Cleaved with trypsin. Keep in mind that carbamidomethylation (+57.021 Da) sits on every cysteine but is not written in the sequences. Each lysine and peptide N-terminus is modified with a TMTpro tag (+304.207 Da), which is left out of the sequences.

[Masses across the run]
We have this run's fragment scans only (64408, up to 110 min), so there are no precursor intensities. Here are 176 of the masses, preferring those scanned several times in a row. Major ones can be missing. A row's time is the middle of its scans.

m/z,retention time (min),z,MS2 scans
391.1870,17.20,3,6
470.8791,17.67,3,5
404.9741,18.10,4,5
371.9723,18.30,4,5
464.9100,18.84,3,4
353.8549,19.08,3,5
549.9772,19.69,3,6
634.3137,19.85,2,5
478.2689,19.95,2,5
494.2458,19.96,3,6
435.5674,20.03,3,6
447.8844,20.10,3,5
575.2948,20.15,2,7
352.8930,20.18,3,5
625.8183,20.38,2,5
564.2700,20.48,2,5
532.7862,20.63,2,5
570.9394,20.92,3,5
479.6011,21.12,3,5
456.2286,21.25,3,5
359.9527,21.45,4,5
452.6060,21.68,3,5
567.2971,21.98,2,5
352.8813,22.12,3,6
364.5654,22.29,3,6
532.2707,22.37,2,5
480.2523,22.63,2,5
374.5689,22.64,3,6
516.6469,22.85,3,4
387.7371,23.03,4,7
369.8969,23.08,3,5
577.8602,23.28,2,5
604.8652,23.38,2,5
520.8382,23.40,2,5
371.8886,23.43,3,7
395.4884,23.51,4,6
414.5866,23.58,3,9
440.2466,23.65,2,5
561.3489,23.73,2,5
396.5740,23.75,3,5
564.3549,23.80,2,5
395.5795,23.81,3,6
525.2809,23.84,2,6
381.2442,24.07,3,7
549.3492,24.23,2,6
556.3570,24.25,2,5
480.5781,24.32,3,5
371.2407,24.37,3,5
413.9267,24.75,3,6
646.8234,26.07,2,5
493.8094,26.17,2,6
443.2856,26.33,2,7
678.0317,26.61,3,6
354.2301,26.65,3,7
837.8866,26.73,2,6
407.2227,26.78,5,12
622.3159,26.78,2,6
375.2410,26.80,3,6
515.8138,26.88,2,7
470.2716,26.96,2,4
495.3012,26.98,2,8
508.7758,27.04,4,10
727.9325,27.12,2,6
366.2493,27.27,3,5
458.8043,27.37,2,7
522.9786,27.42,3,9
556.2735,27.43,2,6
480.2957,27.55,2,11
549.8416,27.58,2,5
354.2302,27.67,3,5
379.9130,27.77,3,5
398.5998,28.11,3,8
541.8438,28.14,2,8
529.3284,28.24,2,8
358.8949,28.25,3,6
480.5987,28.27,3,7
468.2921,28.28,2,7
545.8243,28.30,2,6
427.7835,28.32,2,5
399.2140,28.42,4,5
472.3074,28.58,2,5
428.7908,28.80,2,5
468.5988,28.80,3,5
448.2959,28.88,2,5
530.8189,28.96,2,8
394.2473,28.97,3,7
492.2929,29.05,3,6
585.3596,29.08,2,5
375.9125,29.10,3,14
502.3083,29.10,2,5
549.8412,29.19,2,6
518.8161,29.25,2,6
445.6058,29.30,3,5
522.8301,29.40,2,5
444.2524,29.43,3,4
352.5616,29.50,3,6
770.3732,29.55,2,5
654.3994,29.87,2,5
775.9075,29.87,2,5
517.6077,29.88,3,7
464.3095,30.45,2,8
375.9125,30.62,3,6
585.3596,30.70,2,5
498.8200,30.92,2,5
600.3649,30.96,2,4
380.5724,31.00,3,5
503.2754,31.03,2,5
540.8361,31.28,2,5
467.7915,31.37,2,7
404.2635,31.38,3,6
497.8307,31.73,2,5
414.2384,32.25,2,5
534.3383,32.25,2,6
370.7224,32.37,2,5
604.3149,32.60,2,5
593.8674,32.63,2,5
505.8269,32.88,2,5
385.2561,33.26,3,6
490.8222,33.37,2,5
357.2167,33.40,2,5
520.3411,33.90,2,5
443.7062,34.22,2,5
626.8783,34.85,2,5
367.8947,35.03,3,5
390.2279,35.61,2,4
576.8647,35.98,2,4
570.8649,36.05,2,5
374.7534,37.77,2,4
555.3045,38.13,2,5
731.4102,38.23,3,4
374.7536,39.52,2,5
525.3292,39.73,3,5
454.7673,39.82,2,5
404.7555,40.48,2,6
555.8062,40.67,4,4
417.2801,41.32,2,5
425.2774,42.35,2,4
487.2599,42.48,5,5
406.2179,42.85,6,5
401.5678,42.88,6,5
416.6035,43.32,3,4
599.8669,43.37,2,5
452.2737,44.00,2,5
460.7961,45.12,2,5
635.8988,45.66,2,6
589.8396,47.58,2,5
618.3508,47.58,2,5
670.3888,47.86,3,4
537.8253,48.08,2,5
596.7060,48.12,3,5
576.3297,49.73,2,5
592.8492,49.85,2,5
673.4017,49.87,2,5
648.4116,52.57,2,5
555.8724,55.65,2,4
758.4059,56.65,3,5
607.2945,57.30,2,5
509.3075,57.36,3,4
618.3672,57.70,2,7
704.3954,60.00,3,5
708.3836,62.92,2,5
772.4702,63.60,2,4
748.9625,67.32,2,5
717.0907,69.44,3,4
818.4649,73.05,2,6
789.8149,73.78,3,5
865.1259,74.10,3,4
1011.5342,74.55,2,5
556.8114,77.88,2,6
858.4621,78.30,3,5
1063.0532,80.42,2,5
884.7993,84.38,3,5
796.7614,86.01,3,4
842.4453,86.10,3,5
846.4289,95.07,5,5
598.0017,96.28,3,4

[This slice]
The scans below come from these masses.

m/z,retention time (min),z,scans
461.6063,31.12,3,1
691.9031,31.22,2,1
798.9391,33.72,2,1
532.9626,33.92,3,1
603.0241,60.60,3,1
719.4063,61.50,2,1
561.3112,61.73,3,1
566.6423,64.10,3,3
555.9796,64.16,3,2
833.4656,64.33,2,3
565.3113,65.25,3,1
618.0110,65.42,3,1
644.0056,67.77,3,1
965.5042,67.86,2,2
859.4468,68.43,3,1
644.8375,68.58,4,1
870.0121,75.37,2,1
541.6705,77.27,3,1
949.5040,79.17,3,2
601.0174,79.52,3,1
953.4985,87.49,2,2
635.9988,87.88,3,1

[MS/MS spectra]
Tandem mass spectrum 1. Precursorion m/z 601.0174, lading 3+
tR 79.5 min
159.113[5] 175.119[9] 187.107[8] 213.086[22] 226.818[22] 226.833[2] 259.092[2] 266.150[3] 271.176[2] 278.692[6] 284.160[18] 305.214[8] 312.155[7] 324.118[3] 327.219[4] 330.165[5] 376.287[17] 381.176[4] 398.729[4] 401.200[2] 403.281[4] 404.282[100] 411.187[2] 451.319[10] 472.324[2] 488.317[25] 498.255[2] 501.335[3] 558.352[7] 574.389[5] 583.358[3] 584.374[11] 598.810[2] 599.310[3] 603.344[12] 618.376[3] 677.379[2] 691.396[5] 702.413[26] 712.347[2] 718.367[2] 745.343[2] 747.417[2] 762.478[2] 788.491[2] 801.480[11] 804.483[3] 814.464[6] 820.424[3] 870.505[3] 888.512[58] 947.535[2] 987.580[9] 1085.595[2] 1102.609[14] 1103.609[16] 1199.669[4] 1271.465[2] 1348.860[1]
Peak assignments:
mz,ion
175.119,y1
488.317,y4
603.344,y5
702.413,y6
801.480,y7
888.512,y8
987.580,y9
1102.609,y10
1199.669,y11
404.282,b1
501.335,b2
814.464,b5
870.505,y8-18
584.374,b3-18
376.287,a1
574.389,a3
159.113,int. VS-28
187.107,int. VS
213.086,int. PN(+0.98)
312.155,int. PN(+0.98)V
330.165,int. DLT
401.200,int. N(+0.98)VSV
411.187,int. PTPN(+0.98)
498.255,int. PN(+0.98)VSV
305.214,tag ion
1103.609,y10 iso1
Candidate sequences:
1. VPTPN(+0.98)VSVVDLTVR	very strong, 98%

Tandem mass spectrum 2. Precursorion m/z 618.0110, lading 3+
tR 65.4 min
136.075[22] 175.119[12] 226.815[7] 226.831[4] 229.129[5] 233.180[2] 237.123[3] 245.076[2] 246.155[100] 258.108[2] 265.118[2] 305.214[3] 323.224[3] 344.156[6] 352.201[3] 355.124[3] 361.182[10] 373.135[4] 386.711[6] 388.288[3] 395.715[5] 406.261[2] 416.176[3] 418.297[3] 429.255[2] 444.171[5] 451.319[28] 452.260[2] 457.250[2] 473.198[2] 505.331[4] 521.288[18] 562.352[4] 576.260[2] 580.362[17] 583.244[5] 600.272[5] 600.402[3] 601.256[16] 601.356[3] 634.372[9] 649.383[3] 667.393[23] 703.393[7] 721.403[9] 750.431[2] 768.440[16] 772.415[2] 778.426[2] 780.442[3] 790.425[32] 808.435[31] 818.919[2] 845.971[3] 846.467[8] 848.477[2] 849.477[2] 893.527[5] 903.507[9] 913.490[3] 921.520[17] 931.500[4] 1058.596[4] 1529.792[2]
Peak assignments:
mz,ion
451.319,y1
580.362,y2
667.393,y3
768.440,y4
931.500,y5
406.261,b1
521.288,b2
634.372,b3
721.403,b4
808.435,b5
921.520,b6
562.352,y2-18
649.383,y3-18
750.431,y4-18
913.490,y5-18
457.250,y5-18^2+
703.393,b4-18
790.425,b5-18
903.507,b6-18
780.442,a5
893.527,a6
237.123,int. YT-28
265.118,int. YT
136.075,imm(Y)
305.214,tag ion
Candidate sequences:
1. TN(+0.98)LSSLYTSEK	very strong, 99%

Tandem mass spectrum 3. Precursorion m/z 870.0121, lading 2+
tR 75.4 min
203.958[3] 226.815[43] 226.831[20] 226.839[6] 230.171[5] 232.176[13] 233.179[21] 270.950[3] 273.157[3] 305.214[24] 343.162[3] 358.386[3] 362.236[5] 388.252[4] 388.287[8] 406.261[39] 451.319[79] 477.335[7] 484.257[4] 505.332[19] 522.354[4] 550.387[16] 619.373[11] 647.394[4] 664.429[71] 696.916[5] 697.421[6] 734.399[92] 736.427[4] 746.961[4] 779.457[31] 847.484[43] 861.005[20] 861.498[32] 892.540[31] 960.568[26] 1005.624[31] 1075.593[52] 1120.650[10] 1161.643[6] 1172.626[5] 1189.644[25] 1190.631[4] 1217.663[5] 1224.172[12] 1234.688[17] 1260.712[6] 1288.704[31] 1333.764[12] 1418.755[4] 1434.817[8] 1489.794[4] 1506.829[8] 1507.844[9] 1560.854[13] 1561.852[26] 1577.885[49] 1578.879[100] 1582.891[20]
Peak assignments:
mz,ion
451.319,y1
550.387,y2
664.429,y3
779.457,y4
892.540,y5
1005.624,y6
1120.650,y7
1234.688,y8
1333.764,y9
406.261,b1
505.332,b2
619.373,b3
734.399,b4
847.484,b5
960.568,b6
1075.593,b7
1189.644,b8
1288.704,b9
1217.663,y8-17
477.335,a2
1161.643,a8
1260.712,a9
861.005,p-18^2+
861.498,p-17^2+
343.162,int. NDI
305.214,tag ion
Candidate sequences:
1. TVNDILDNVK	very strong, 99%

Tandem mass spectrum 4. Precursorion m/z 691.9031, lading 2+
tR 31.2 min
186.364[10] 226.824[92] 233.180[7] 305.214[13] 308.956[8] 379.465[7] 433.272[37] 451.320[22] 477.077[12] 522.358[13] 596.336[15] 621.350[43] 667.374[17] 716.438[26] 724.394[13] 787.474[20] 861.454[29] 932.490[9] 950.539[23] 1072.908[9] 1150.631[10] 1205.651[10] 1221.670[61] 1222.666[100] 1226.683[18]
Peak assignments:
mz,ion
451.320,y1
522.358,y2
716.438,y4
787.474,y5
950.539,y6
433.272,b1
596.336,b2
667.374,b3
724.394,b4
861.454,b5
932.490,b6
305.214,tag ion
Candidate sequences:
1. QYAGHAK	very strong, 99%

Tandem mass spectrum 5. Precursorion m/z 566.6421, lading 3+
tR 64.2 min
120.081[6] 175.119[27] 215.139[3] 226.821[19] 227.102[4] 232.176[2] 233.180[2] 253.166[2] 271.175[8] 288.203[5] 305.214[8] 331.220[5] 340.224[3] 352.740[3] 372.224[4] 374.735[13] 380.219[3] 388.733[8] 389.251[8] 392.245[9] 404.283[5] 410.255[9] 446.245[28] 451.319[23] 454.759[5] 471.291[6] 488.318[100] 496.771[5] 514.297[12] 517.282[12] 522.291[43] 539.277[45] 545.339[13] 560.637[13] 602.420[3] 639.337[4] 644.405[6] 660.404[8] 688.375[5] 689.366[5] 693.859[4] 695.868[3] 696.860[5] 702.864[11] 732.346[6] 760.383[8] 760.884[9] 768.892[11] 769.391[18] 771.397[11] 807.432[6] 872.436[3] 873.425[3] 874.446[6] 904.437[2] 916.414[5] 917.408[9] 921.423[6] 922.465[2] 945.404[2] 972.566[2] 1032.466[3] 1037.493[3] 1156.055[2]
Peak assignments:
mz,ion
175.119,y1
288.203,y2
389.251,y3
488.318,y4
807.432,y6
922.465,y7
1037.493,y8
392.245,b1
331.220,b3^2+
388.733,b4^2+
446.245,b5^2+
496.771,b6^2+
271.175,y2-17
372.224,y3-17
471.291,y4-17
688.375,y5-18
689.366,y5-17
644.405,b3-17
380.219,b4-17^2+
874.446,b5-17
696.860,b9-18^2+
560.637,p-18^3+
215.139,int. TL
305.214,tag ion
Candidate sequences:
1. SLRDDTW(+31.99)VTLR	strong, 90%

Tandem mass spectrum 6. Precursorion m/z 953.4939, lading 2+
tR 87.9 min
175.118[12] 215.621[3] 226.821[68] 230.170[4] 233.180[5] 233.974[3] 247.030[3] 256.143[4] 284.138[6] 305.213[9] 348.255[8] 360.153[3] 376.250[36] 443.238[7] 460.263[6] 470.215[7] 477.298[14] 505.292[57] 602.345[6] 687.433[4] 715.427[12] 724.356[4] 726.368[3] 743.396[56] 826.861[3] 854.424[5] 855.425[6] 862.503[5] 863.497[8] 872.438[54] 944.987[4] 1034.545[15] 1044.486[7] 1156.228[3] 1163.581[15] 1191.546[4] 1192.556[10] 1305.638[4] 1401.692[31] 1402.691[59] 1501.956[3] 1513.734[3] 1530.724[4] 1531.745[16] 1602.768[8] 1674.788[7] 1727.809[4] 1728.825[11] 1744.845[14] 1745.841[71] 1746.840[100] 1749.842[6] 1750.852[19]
Peak assignments:
mz,ion
175.118,y1
460.263,y3
743.396,y5
872.438,y6
1044.486,y8
1191.546,y9
1401.692,y11
1530.724,y12
376.250,b1
505.292,b2
602.345,b3
715.427,b4
862.503,b5
1034.545,b7
1163.581,b8
443.238,y3-17
726.368,y5-17
854.424,y6-18
348.255,a1
477.298,a2
687.433,a4
944.987,p-17^2+
256.143,int. PW-28
284.138,int. PW
470.215,int. PWW
305.213,tag ion
Candidate sequences:
1. AEPLFGDEPWWVR	very strong, 99%

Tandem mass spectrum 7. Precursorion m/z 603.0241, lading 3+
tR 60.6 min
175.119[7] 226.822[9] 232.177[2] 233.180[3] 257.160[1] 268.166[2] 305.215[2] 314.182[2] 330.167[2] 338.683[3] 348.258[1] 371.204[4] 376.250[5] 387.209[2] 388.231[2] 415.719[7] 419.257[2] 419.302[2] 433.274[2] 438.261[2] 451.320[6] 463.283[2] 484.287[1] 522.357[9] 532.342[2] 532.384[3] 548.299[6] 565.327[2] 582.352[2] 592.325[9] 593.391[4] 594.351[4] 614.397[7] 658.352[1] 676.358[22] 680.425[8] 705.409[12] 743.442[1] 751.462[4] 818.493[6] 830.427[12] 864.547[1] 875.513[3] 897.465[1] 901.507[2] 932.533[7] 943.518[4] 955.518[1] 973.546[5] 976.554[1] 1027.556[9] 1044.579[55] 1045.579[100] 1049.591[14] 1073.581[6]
Peak assignments:
mz,ion
451.320,y1
522.357,y2
593.391,y3
680.425,y4
751.462,y5
864.547,y6
433.274,b2
548.299,b3
676.358,b4
830.427,b6
943.518,b7
658.352,b4-18
268.166,int. PGL
305.215,tag ion
Candidate sequences:
1. GADQPGLLASAAK	very strong, 99%

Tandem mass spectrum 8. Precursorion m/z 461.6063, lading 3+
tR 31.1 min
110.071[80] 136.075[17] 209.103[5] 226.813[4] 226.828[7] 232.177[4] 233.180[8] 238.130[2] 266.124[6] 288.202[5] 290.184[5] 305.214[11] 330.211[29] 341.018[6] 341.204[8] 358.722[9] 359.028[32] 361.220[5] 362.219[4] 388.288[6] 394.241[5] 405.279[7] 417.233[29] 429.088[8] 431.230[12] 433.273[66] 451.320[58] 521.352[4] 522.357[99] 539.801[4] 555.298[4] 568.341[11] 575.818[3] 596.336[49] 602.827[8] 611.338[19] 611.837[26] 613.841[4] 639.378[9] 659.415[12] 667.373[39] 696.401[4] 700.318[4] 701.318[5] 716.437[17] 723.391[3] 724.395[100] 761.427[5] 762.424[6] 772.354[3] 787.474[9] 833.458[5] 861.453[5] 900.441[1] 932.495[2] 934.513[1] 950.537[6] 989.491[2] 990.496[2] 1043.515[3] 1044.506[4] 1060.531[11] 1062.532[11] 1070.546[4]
Same neutral mass as scan 4, in a different charge state and at about the same time. The peaks in common include scan 4's b4, b5, b6, y1, y2, y4, y5 and y6.
Peak assignments:
mz,ion
451.320,y1
522.357,y2
659.415,y3
330.211,y3^2+
716.437,y4
358.722,y4^2+
787.474,y5
394.241,y5^2+
950.537,y6
433.273,b1
596.336,b2
667.373,b3
724.395,b4
861.453,b5
431.230,b5^2+
932.495,b6
405.279,a1
568.341,a2
639.378,a3
696.401,a4
833.458,a5
209.103,int. HA
266.124,int. AGH
110.071,imm(H)
136.075,imm(Y)
305.214,tag ion
Candidate sequences:
1. QYAGHAK	very strong, 99%

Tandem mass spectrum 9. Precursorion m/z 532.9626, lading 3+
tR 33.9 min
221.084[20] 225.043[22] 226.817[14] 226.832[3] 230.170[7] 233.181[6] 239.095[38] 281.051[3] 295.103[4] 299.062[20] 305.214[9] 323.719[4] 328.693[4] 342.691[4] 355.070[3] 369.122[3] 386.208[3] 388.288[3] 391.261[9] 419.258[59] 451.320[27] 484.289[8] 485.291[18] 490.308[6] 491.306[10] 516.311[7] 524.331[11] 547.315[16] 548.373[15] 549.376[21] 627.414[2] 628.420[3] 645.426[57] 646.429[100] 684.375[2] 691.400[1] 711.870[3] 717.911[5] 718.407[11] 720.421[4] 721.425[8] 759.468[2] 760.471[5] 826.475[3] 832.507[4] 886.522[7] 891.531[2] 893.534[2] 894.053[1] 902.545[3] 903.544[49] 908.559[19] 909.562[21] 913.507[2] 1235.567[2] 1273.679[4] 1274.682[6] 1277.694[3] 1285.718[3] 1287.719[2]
Peak assignments:
mz,ion
451.320,y1
826.475,y5
913.507,y6
419.258,b2
547.315,b3
684.375,b4
342.691,b4^2+
386.208,b5^2+
391.261,a2
305.214,tag ion
Candidate sequences:
1. GGQHSGGNFK	very strong, 98%

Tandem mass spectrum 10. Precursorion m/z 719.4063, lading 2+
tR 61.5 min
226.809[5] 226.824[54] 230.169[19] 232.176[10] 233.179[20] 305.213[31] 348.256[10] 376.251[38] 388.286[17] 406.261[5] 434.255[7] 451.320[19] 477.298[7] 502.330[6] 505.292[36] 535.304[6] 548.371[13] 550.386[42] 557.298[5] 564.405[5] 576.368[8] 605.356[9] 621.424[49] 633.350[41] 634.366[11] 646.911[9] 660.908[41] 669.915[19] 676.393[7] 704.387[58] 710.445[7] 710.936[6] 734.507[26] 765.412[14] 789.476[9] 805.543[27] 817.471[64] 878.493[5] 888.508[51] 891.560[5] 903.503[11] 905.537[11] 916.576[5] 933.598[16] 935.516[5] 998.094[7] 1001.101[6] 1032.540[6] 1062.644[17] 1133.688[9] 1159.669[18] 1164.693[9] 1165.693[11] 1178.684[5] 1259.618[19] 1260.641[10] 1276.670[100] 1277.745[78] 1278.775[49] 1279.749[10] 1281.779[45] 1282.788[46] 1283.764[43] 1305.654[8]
Peak assignments:
mz,ion
903.503,y8
1032.540,y9
406.261,b1
535.304,b2
634.366,b3
765.412,b4
878.493,b5
935.516,b6
305.213,tag ion
Candidate sequences:
1. TEVMLGQSLR	strong, 90%

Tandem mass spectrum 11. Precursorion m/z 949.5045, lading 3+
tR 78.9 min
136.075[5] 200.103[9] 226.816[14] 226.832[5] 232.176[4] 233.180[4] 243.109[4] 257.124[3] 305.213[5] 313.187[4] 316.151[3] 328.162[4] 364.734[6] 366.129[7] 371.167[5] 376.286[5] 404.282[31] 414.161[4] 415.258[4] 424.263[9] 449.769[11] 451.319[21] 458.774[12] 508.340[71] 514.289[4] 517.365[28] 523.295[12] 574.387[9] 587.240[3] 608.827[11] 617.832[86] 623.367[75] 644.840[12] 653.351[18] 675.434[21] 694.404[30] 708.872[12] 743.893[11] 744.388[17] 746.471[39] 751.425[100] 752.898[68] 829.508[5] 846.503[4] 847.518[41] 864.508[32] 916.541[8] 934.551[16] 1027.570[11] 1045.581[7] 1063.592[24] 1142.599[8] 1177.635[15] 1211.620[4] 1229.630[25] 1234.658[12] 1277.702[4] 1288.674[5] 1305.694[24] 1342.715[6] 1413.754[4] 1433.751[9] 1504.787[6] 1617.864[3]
Peak assignments: no assignments
Candidate sequences: unknown

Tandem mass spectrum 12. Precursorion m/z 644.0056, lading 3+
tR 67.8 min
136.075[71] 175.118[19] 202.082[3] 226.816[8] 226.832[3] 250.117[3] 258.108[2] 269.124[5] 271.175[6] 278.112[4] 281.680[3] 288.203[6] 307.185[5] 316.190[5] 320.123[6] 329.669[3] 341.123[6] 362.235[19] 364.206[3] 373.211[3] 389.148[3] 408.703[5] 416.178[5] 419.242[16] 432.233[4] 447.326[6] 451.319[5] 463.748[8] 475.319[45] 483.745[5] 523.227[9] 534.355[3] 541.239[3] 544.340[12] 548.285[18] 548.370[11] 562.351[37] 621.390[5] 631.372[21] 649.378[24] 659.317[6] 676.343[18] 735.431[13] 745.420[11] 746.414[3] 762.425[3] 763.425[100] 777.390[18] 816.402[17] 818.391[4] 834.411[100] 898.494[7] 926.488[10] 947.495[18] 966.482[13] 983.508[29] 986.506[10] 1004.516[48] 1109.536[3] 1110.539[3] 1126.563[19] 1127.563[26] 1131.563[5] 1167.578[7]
Peak assignments:
mz,ion
175.118,y1
288.203,y2
419.242,y3
548.285,y4
676.343,y5
777.390,y6
834.411,y7
947.495,y8
1004.516,y9
1167.578,y10
362.235,b1
475.319,b2
562.351,b3
649.378,b4
763.425,b5
926.488,b6
983.508,b7
271.175,y2-17
659.317,y5-17
329.669,y5-18^2+
816.402,y7-18
408.703,y7-18^2+
986.506,y9-18
544.340,b3-18
631.372,b4-18
745.420,b5-18
966.482,b7-17
447.326,a2
534.355,a3
621.390,a4
735.431,a5
898.494,a6
202.082,int. SN
250.117,int. NY-28
258.108,int. QE
278.112,int. NY
389.148,int. QEM
416.178,int. GTQE
136.075,imm(Y)
Candidate sequences:
1. GLSSNYGLGTQEMLR	very strong, 99%

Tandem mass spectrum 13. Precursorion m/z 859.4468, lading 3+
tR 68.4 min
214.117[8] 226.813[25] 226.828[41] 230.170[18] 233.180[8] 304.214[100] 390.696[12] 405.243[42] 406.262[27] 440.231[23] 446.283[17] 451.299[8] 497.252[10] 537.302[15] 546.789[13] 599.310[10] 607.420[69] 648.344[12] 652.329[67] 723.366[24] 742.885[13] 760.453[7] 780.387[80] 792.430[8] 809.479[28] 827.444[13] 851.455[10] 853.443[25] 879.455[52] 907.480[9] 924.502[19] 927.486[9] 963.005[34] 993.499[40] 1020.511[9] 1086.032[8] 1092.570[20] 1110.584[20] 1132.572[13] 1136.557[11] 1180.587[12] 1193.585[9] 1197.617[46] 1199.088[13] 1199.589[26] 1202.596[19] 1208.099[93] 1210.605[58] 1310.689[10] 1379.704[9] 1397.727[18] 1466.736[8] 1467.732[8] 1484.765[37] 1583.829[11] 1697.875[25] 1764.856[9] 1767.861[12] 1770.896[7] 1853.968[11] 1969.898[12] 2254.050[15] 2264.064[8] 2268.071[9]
Peak assignments:
mz,ion
607.420,y2
304.214,y2^2+
809.479,y4
405.243,y4^2+
924.502,y5
1110.584,y6
1197.617,y7
599.310,y7^2+
1310.689,y8
1397.727,y9
1484.765,y10
742.885,y10^2+
1583.829,y11
1697.875,y12
1853.968,y14
927.486,y14^2+
963.005,y15^2+
1020.511,y16^2+
1086.032,y17^2+
406.262,b1
537.302,b2
652.329,b3
723.366,b4
780.387,b5
879.455,b6
993.499,b7
1092.570,b8
1379.704,b11
1466.736,b12
1767.861,b14
1969.898,b16
907.480,y5-17
546.789,y6-18^2+
1180.587,y7-17
1467.732,y10-17
851.455,a6
853.443,p-18^3+
214.117,int. VN
Candidate sequences:
1. TMDAGVNVSSLSWDSDKR	very strong, 99%

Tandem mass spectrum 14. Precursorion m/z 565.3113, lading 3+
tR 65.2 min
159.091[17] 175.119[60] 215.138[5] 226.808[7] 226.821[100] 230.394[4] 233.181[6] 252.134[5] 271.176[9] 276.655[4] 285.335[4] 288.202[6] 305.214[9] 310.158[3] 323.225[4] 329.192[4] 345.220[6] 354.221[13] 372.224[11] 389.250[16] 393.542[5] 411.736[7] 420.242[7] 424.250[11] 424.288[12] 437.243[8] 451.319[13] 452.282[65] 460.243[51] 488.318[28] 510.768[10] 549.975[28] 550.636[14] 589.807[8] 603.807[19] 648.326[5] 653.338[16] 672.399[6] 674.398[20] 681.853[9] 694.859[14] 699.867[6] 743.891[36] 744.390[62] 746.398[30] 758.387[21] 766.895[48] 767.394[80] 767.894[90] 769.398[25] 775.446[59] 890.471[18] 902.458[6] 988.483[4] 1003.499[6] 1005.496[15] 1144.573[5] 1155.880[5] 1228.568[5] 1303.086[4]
Compared with scan 5, the neutral mass is about 3.99 Da lighter. The peaks in common include scan 5's y1, y2, y3 and y4.
Peak assignments:
mz,ion
175.119,y1
288.202,y2
389.250,y3
488.318,y4
674.398,y5
775.446,y6
890.471,y7
1005.496,y8
420.242,b1
345.220,b3^2+
460.243,b5^2+
510.768,b6^2+
603.807,b7^2+
653.338,b8^2+
271.176,y2-17
372.224,y3-17
329.192,y5-17^2+
1144.573,y9-17
672.399,b3-17
902.458,b5-17
1003.499,b6-17
694.859,b9-18^2+
159.091,imm(W)
305.214,tag ion
Candidate sequences:
1. S(+27.99)LRDDTWVTLR	strong, 90%

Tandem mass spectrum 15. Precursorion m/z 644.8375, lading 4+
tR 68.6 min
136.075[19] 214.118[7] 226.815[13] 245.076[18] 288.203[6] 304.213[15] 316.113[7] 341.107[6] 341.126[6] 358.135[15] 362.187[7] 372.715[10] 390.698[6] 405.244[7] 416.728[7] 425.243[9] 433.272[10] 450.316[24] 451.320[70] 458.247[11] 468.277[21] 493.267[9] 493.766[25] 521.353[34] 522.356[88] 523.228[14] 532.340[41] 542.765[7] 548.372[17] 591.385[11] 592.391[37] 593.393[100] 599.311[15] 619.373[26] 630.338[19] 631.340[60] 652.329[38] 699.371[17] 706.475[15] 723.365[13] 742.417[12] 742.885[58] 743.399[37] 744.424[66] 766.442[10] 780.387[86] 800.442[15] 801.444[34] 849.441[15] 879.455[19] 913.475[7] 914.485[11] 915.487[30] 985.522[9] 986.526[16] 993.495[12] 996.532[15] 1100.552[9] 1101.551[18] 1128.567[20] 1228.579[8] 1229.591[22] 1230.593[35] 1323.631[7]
Same neutral mass as scan 13, in a different charge state and at about the same time. Shared peaks include that scan's b4, b5, b6, b7, y2^2+, y4^2+, y7^2+ and y10^2+.
Peak assignments:
mz,ion
304.213,y2^2+
405.244,y4^2+
599.311,y7^2+
699.371,y9^2+
742.885,y10^2+
849.441,y12^2+
652.329,b3
723.365,b4
780.387,b5
879.455,b6
993.495,b7
Candidate sequences:
1. TMDAGVNVSSLSWDSDKR	very strong, 99%

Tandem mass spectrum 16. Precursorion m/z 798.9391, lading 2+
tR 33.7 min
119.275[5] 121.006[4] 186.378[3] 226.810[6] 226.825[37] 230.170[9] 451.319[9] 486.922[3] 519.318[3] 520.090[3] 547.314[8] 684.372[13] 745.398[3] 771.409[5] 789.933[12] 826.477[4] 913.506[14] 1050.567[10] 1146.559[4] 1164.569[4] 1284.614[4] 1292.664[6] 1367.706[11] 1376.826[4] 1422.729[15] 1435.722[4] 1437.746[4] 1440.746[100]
The same neutral mass as scan 9, in a different charge state and at about the same time. Recurring here: that scan's b3, b4, y1, y5 and y6.
Peak assignments:
mz,ion
451.319,y1
826.477,y5
913.506,y6
1050.567,y7
547.314,b3
684.372,b4
771.409,b5
1146.559,b9
519.318,a3
789.933,p-18^2+
Candidate sequences:
1. GGQHSGGNFK	strong, 90%

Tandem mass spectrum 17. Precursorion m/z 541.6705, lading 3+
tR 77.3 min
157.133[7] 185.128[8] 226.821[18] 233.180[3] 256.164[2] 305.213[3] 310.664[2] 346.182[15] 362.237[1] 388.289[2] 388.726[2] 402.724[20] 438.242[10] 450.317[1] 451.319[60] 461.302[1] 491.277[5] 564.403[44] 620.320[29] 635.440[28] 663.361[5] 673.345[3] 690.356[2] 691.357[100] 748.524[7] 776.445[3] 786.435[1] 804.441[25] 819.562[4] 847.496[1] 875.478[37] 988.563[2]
Peak assignments:
mz,ion
451.319,y1
564.403,y2
635.440,y3
748.524,y4
819.562,y5
362.237,b1
491.277,b2
620.320,b3
691.357,b4
804.441,b5
875.478,b6
988.563,b7
673.345,b4-18
786.435,b5-18
663.361,a4
776.445,a5
157.133,int. AI-28
185.128,int. AI
256.164,int. AIA
305.213,tag ion
Candidate sequences:
1. GEEAIALALK	very strong, 99%

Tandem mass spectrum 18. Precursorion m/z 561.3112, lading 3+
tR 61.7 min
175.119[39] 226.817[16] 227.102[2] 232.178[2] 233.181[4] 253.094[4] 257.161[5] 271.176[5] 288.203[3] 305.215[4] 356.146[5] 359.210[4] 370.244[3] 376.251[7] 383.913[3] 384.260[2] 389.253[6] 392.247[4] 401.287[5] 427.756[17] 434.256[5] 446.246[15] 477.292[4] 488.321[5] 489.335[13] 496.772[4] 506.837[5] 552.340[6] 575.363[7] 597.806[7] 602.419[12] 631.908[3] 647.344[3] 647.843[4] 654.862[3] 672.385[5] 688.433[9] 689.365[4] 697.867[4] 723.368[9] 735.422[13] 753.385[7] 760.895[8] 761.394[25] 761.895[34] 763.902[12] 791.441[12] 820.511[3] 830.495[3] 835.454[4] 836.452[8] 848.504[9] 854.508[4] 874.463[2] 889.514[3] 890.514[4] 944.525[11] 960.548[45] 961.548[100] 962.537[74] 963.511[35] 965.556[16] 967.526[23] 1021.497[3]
Against scan 14, this peptide measures about 12.00 Da lighter. The peaks in common include that scan's y1, y2, y3 and y4. Shifted by that mass, divided by the ion's charge: scan 14's b7^2+ to 597.806, b8^2+ to 647.344.
Peak assignments:
mz,ion
175.119,y1
288.203,y2
389.253,y3
488.321,y4
791.441,y6
1021.497,y8
392.247,b1
446.246,b5^2+
496.772,b6^2+
597.806,b7^2+
647.344,b8^2+
697.867,b9^2+
271.176,y2-17
672.385,y5-18
874.463,b5-17
305.215,tag ion
647.843,b8^2+ iso1
Candidate sequences:
1. SLRDDTW(+15.99)VTLR	strong, 90%

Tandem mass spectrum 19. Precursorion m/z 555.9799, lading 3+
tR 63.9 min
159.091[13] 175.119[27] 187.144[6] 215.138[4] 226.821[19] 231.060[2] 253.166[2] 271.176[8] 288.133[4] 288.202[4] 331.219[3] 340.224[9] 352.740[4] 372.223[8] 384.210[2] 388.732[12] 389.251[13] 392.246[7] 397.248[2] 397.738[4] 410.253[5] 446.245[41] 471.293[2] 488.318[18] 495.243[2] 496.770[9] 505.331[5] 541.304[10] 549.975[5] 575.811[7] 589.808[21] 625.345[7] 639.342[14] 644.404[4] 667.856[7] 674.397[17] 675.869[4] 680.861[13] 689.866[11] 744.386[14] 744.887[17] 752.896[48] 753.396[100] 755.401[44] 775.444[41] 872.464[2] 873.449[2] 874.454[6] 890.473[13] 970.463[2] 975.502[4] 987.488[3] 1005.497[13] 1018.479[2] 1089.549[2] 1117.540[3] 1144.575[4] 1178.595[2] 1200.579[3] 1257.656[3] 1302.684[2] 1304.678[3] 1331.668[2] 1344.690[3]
Against scan 18, this peptide measures about 15.99 Da lighter. Shared peaks include that scan's b1, b5^2+, b6^2+, y1, y2, y3 and y4. Shifted by that mass, divided by the ion's charge: that scan's b7^2+ to 589.808, b8^2+ to 639.342, b9^2+ to 689.866, y6 to 775.444, y8 to 1005.497.
Peak assignments:
mz,ion
175.119,y1
288.202,y2
389.251,y3
488.318,y4
674.397,y5
775.444,y6
890.473,y7
1005.497,y8
392.246,b1
505.331,b2
331.219,b3^2+
388.732,b4^2+
446.245,b5^2+
496.770,b6^2+
589.808,b7^2+
639.342,b8^2+
689.866,b9^2+
271.176,y2-17
372.223,y3-17
471.293,y4-17
872.464,y7-18
873.449,y7-17
987.488,y8-18
1144.575,y9-17
1257.656,y10-17
644.404,b3-17
874.454,b5-17
975.502,b6-17
680.861,b9-18^2+
549.975,p-18^3+
187.144,int. TL-28
215.138,int. TL
231.060,int. DD
288.133,int. TW
159.091,imm(W)
Candidate sequences:
1. SLRDDTWVTLR	very strong, 99%

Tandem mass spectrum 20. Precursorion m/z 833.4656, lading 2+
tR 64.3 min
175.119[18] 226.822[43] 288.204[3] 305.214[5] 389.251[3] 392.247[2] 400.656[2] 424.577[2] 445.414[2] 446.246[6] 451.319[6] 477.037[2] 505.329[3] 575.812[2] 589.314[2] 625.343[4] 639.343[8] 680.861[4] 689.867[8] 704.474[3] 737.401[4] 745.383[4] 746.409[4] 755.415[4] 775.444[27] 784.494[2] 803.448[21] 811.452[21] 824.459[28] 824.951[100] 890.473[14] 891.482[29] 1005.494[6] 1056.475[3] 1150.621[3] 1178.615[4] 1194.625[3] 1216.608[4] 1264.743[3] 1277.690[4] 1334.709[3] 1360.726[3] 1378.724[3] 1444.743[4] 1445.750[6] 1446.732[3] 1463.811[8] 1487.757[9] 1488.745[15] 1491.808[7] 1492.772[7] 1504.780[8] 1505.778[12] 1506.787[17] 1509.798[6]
Same neutral mass as scan 19, at another charge and at about the same time. Recurring here: scan 19's b8^2+, b9^2+, y1, y2, y3, y6, y7 and y8.
Peak assignments:
mz,ion
175.119,y1
288.204,y2
389.251,y3
775.444,y6
890.473,y7
1005.494,y8
392.247,b1
505.329,b2
891.482,b5
446.246,b5^2+
1178.615,b7
1277.690,b8
639.343,b8^2+
1378.724,b9
689.867,b9^2+
1491.808,b10
746.409,b10^2+
1360.726,b9-18
680.861,b9-18^2+
737.401,b10-18^2+
1150.621,a7
1463.811,a10
824.459,p-18^2+
824.951,p-17^2+
305.214,tag ion
Candidate sequences:
1. SLRDDTWVTLR	very strong, 99%

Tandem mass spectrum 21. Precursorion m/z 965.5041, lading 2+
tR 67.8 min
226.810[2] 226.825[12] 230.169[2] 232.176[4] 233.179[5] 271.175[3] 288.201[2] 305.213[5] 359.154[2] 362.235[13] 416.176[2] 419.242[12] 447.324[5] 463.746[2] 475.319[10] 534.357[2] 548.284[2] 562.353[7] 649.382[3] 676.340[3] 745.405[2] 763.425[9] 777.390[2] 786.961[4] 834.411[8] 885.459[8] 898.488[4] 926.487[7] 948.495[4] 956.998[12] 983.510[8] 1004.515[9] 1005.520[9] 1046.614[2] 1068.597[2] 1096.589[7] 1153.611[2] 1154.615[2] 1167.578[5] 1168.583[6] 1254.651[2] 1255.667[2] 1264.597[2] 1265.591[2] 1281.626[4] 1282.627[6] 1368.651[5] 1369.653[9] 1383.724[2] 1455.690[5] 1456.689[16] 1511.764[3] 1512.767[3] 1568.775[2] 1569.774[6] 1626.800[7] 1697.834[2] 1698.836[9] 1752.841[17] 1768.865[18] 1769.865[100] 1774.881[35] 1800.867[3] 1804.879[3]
Same neutral mass as scan 12, in a different charge state and at about the same time. The peaks in common include scan 12's y2, y3, y4, y5, y6, y7, y9 and y10.
Peak assignments:
mz,ion
288.201,y2
419.242,y3
548.284,y4
676.340,y5
777.390,y6
834.411,y7
1004.515,y9
1167.578,y10
1281.626,y11
1368.651,y12
1455.690,y13
1568.775,y14
362.235,b1
475.319,b2
562.353,b3
649.382,b4
763.425,b5
926.487,b6
983.510,b7
1096.589,b8
1153.611,b9
1254.651,b10
1511.764,b12
271.175,y2-17
1264.597,y11-17
447.324,a2
534.357,a3
898.488,a6
1068.597,a8
956.998,p-17^2+
359.154,int. TQE
416.176,int. GTQE
305.213,tag ion
1005.520,y9 iso1
1154.615,b9 iso1
1168.583,y10 iso1
1265.591,y11-17 iso1
1282.627,y11 iso1
1512.767,b12 iso1
Candidate sequences:
1. GLSSNYGLGTQEMLR	very strong, 99%

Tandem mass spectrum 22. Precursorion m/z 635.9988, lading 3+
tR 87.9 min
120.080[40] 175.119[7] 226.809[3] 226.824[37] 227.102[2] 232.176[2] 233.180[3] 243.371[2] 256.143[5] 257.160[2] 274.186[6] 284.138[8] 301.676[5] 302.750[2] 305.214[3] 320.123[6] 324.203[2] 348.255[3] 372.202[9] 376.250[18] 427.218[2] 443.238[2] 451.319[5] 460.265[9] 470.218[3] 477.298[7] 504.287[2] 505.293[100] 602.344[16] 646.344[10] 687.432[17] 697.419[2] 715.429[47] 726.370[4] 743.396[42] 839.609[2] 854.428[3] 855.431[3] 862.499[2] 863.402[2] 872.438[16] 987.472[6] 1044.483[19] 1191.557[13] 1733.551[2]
Same neutral mass as scan 6, in a different charge state and at about the same time. Recurring here: scan 6's b4, b5, y1, y3, y5, y6, y8 and y9.
Peak assignments:
mz,ion
175.119,y1
274.186,y2
460.265,y3
646.344,y4
743.396,y5
372.202,y5^2+
872.438,y6
987.472,y7
1044.483,y8
1191.557,y9
376.250,b1
505.293,b2
602.344,b3
715.429,b4
862.499,b5
257.160,y2-17
443.238,y3-17
726.370,y5-17
854.428,y6-18
697.419,b4-18
348.255,a1
477.298,a2
687.432,a4
227.102,int. EP
256.143,int. PW-28
284.138,int. PW
320.123,int. FGD
470.218,int. PWW
120.080,imm(F)
305.214,tag ion
855.431,y6-18 iso1
Candidate sequences:
1. AEPLFGDEPWWVR	very strong, 99%

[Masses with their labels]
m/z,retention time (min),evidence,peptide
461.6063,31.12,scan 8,QYAGHAK
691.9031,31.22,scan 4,QYAGHAK
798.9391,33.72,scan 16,GGQHSGGNFK
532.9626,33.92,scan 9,GGQHSGGNFK
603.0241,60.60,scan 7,GADQPGLLASAAK
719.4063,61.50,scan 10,TEVMLGQSLR
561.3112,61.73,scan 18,SLRDDTW(+15.99)VTLR
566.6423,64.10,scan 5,SLRDDTW(+31.99)VTLR
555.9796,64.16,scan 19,SLRDDTWVTLR
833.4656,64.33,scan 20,SLRDDTWVTLR
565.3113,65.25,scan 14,S(+27.99)LRDDTWVTLR
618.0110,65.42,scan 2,TN(+0.98)LSSLYTSEK
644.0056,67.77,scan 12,GLSSNYGLGTQEMLR
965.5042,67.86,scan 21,GLSSNYGLGTQEMLR
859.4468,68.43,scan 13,TMDAGVNVSSLSWDSDKR
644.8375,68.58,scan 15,TMDAGVNVSSLSWDSDKR
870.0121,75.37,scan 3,TVNDILDNVK
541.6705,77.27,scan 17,GEEAIALALK
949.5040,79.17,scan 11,unknown
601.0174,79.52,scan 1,VPTPN(+0.98)VSVVDLTVR
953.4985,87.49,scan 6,AEPLFGDEPWWVR
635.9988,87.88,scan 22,AEPLFGDEPWWVR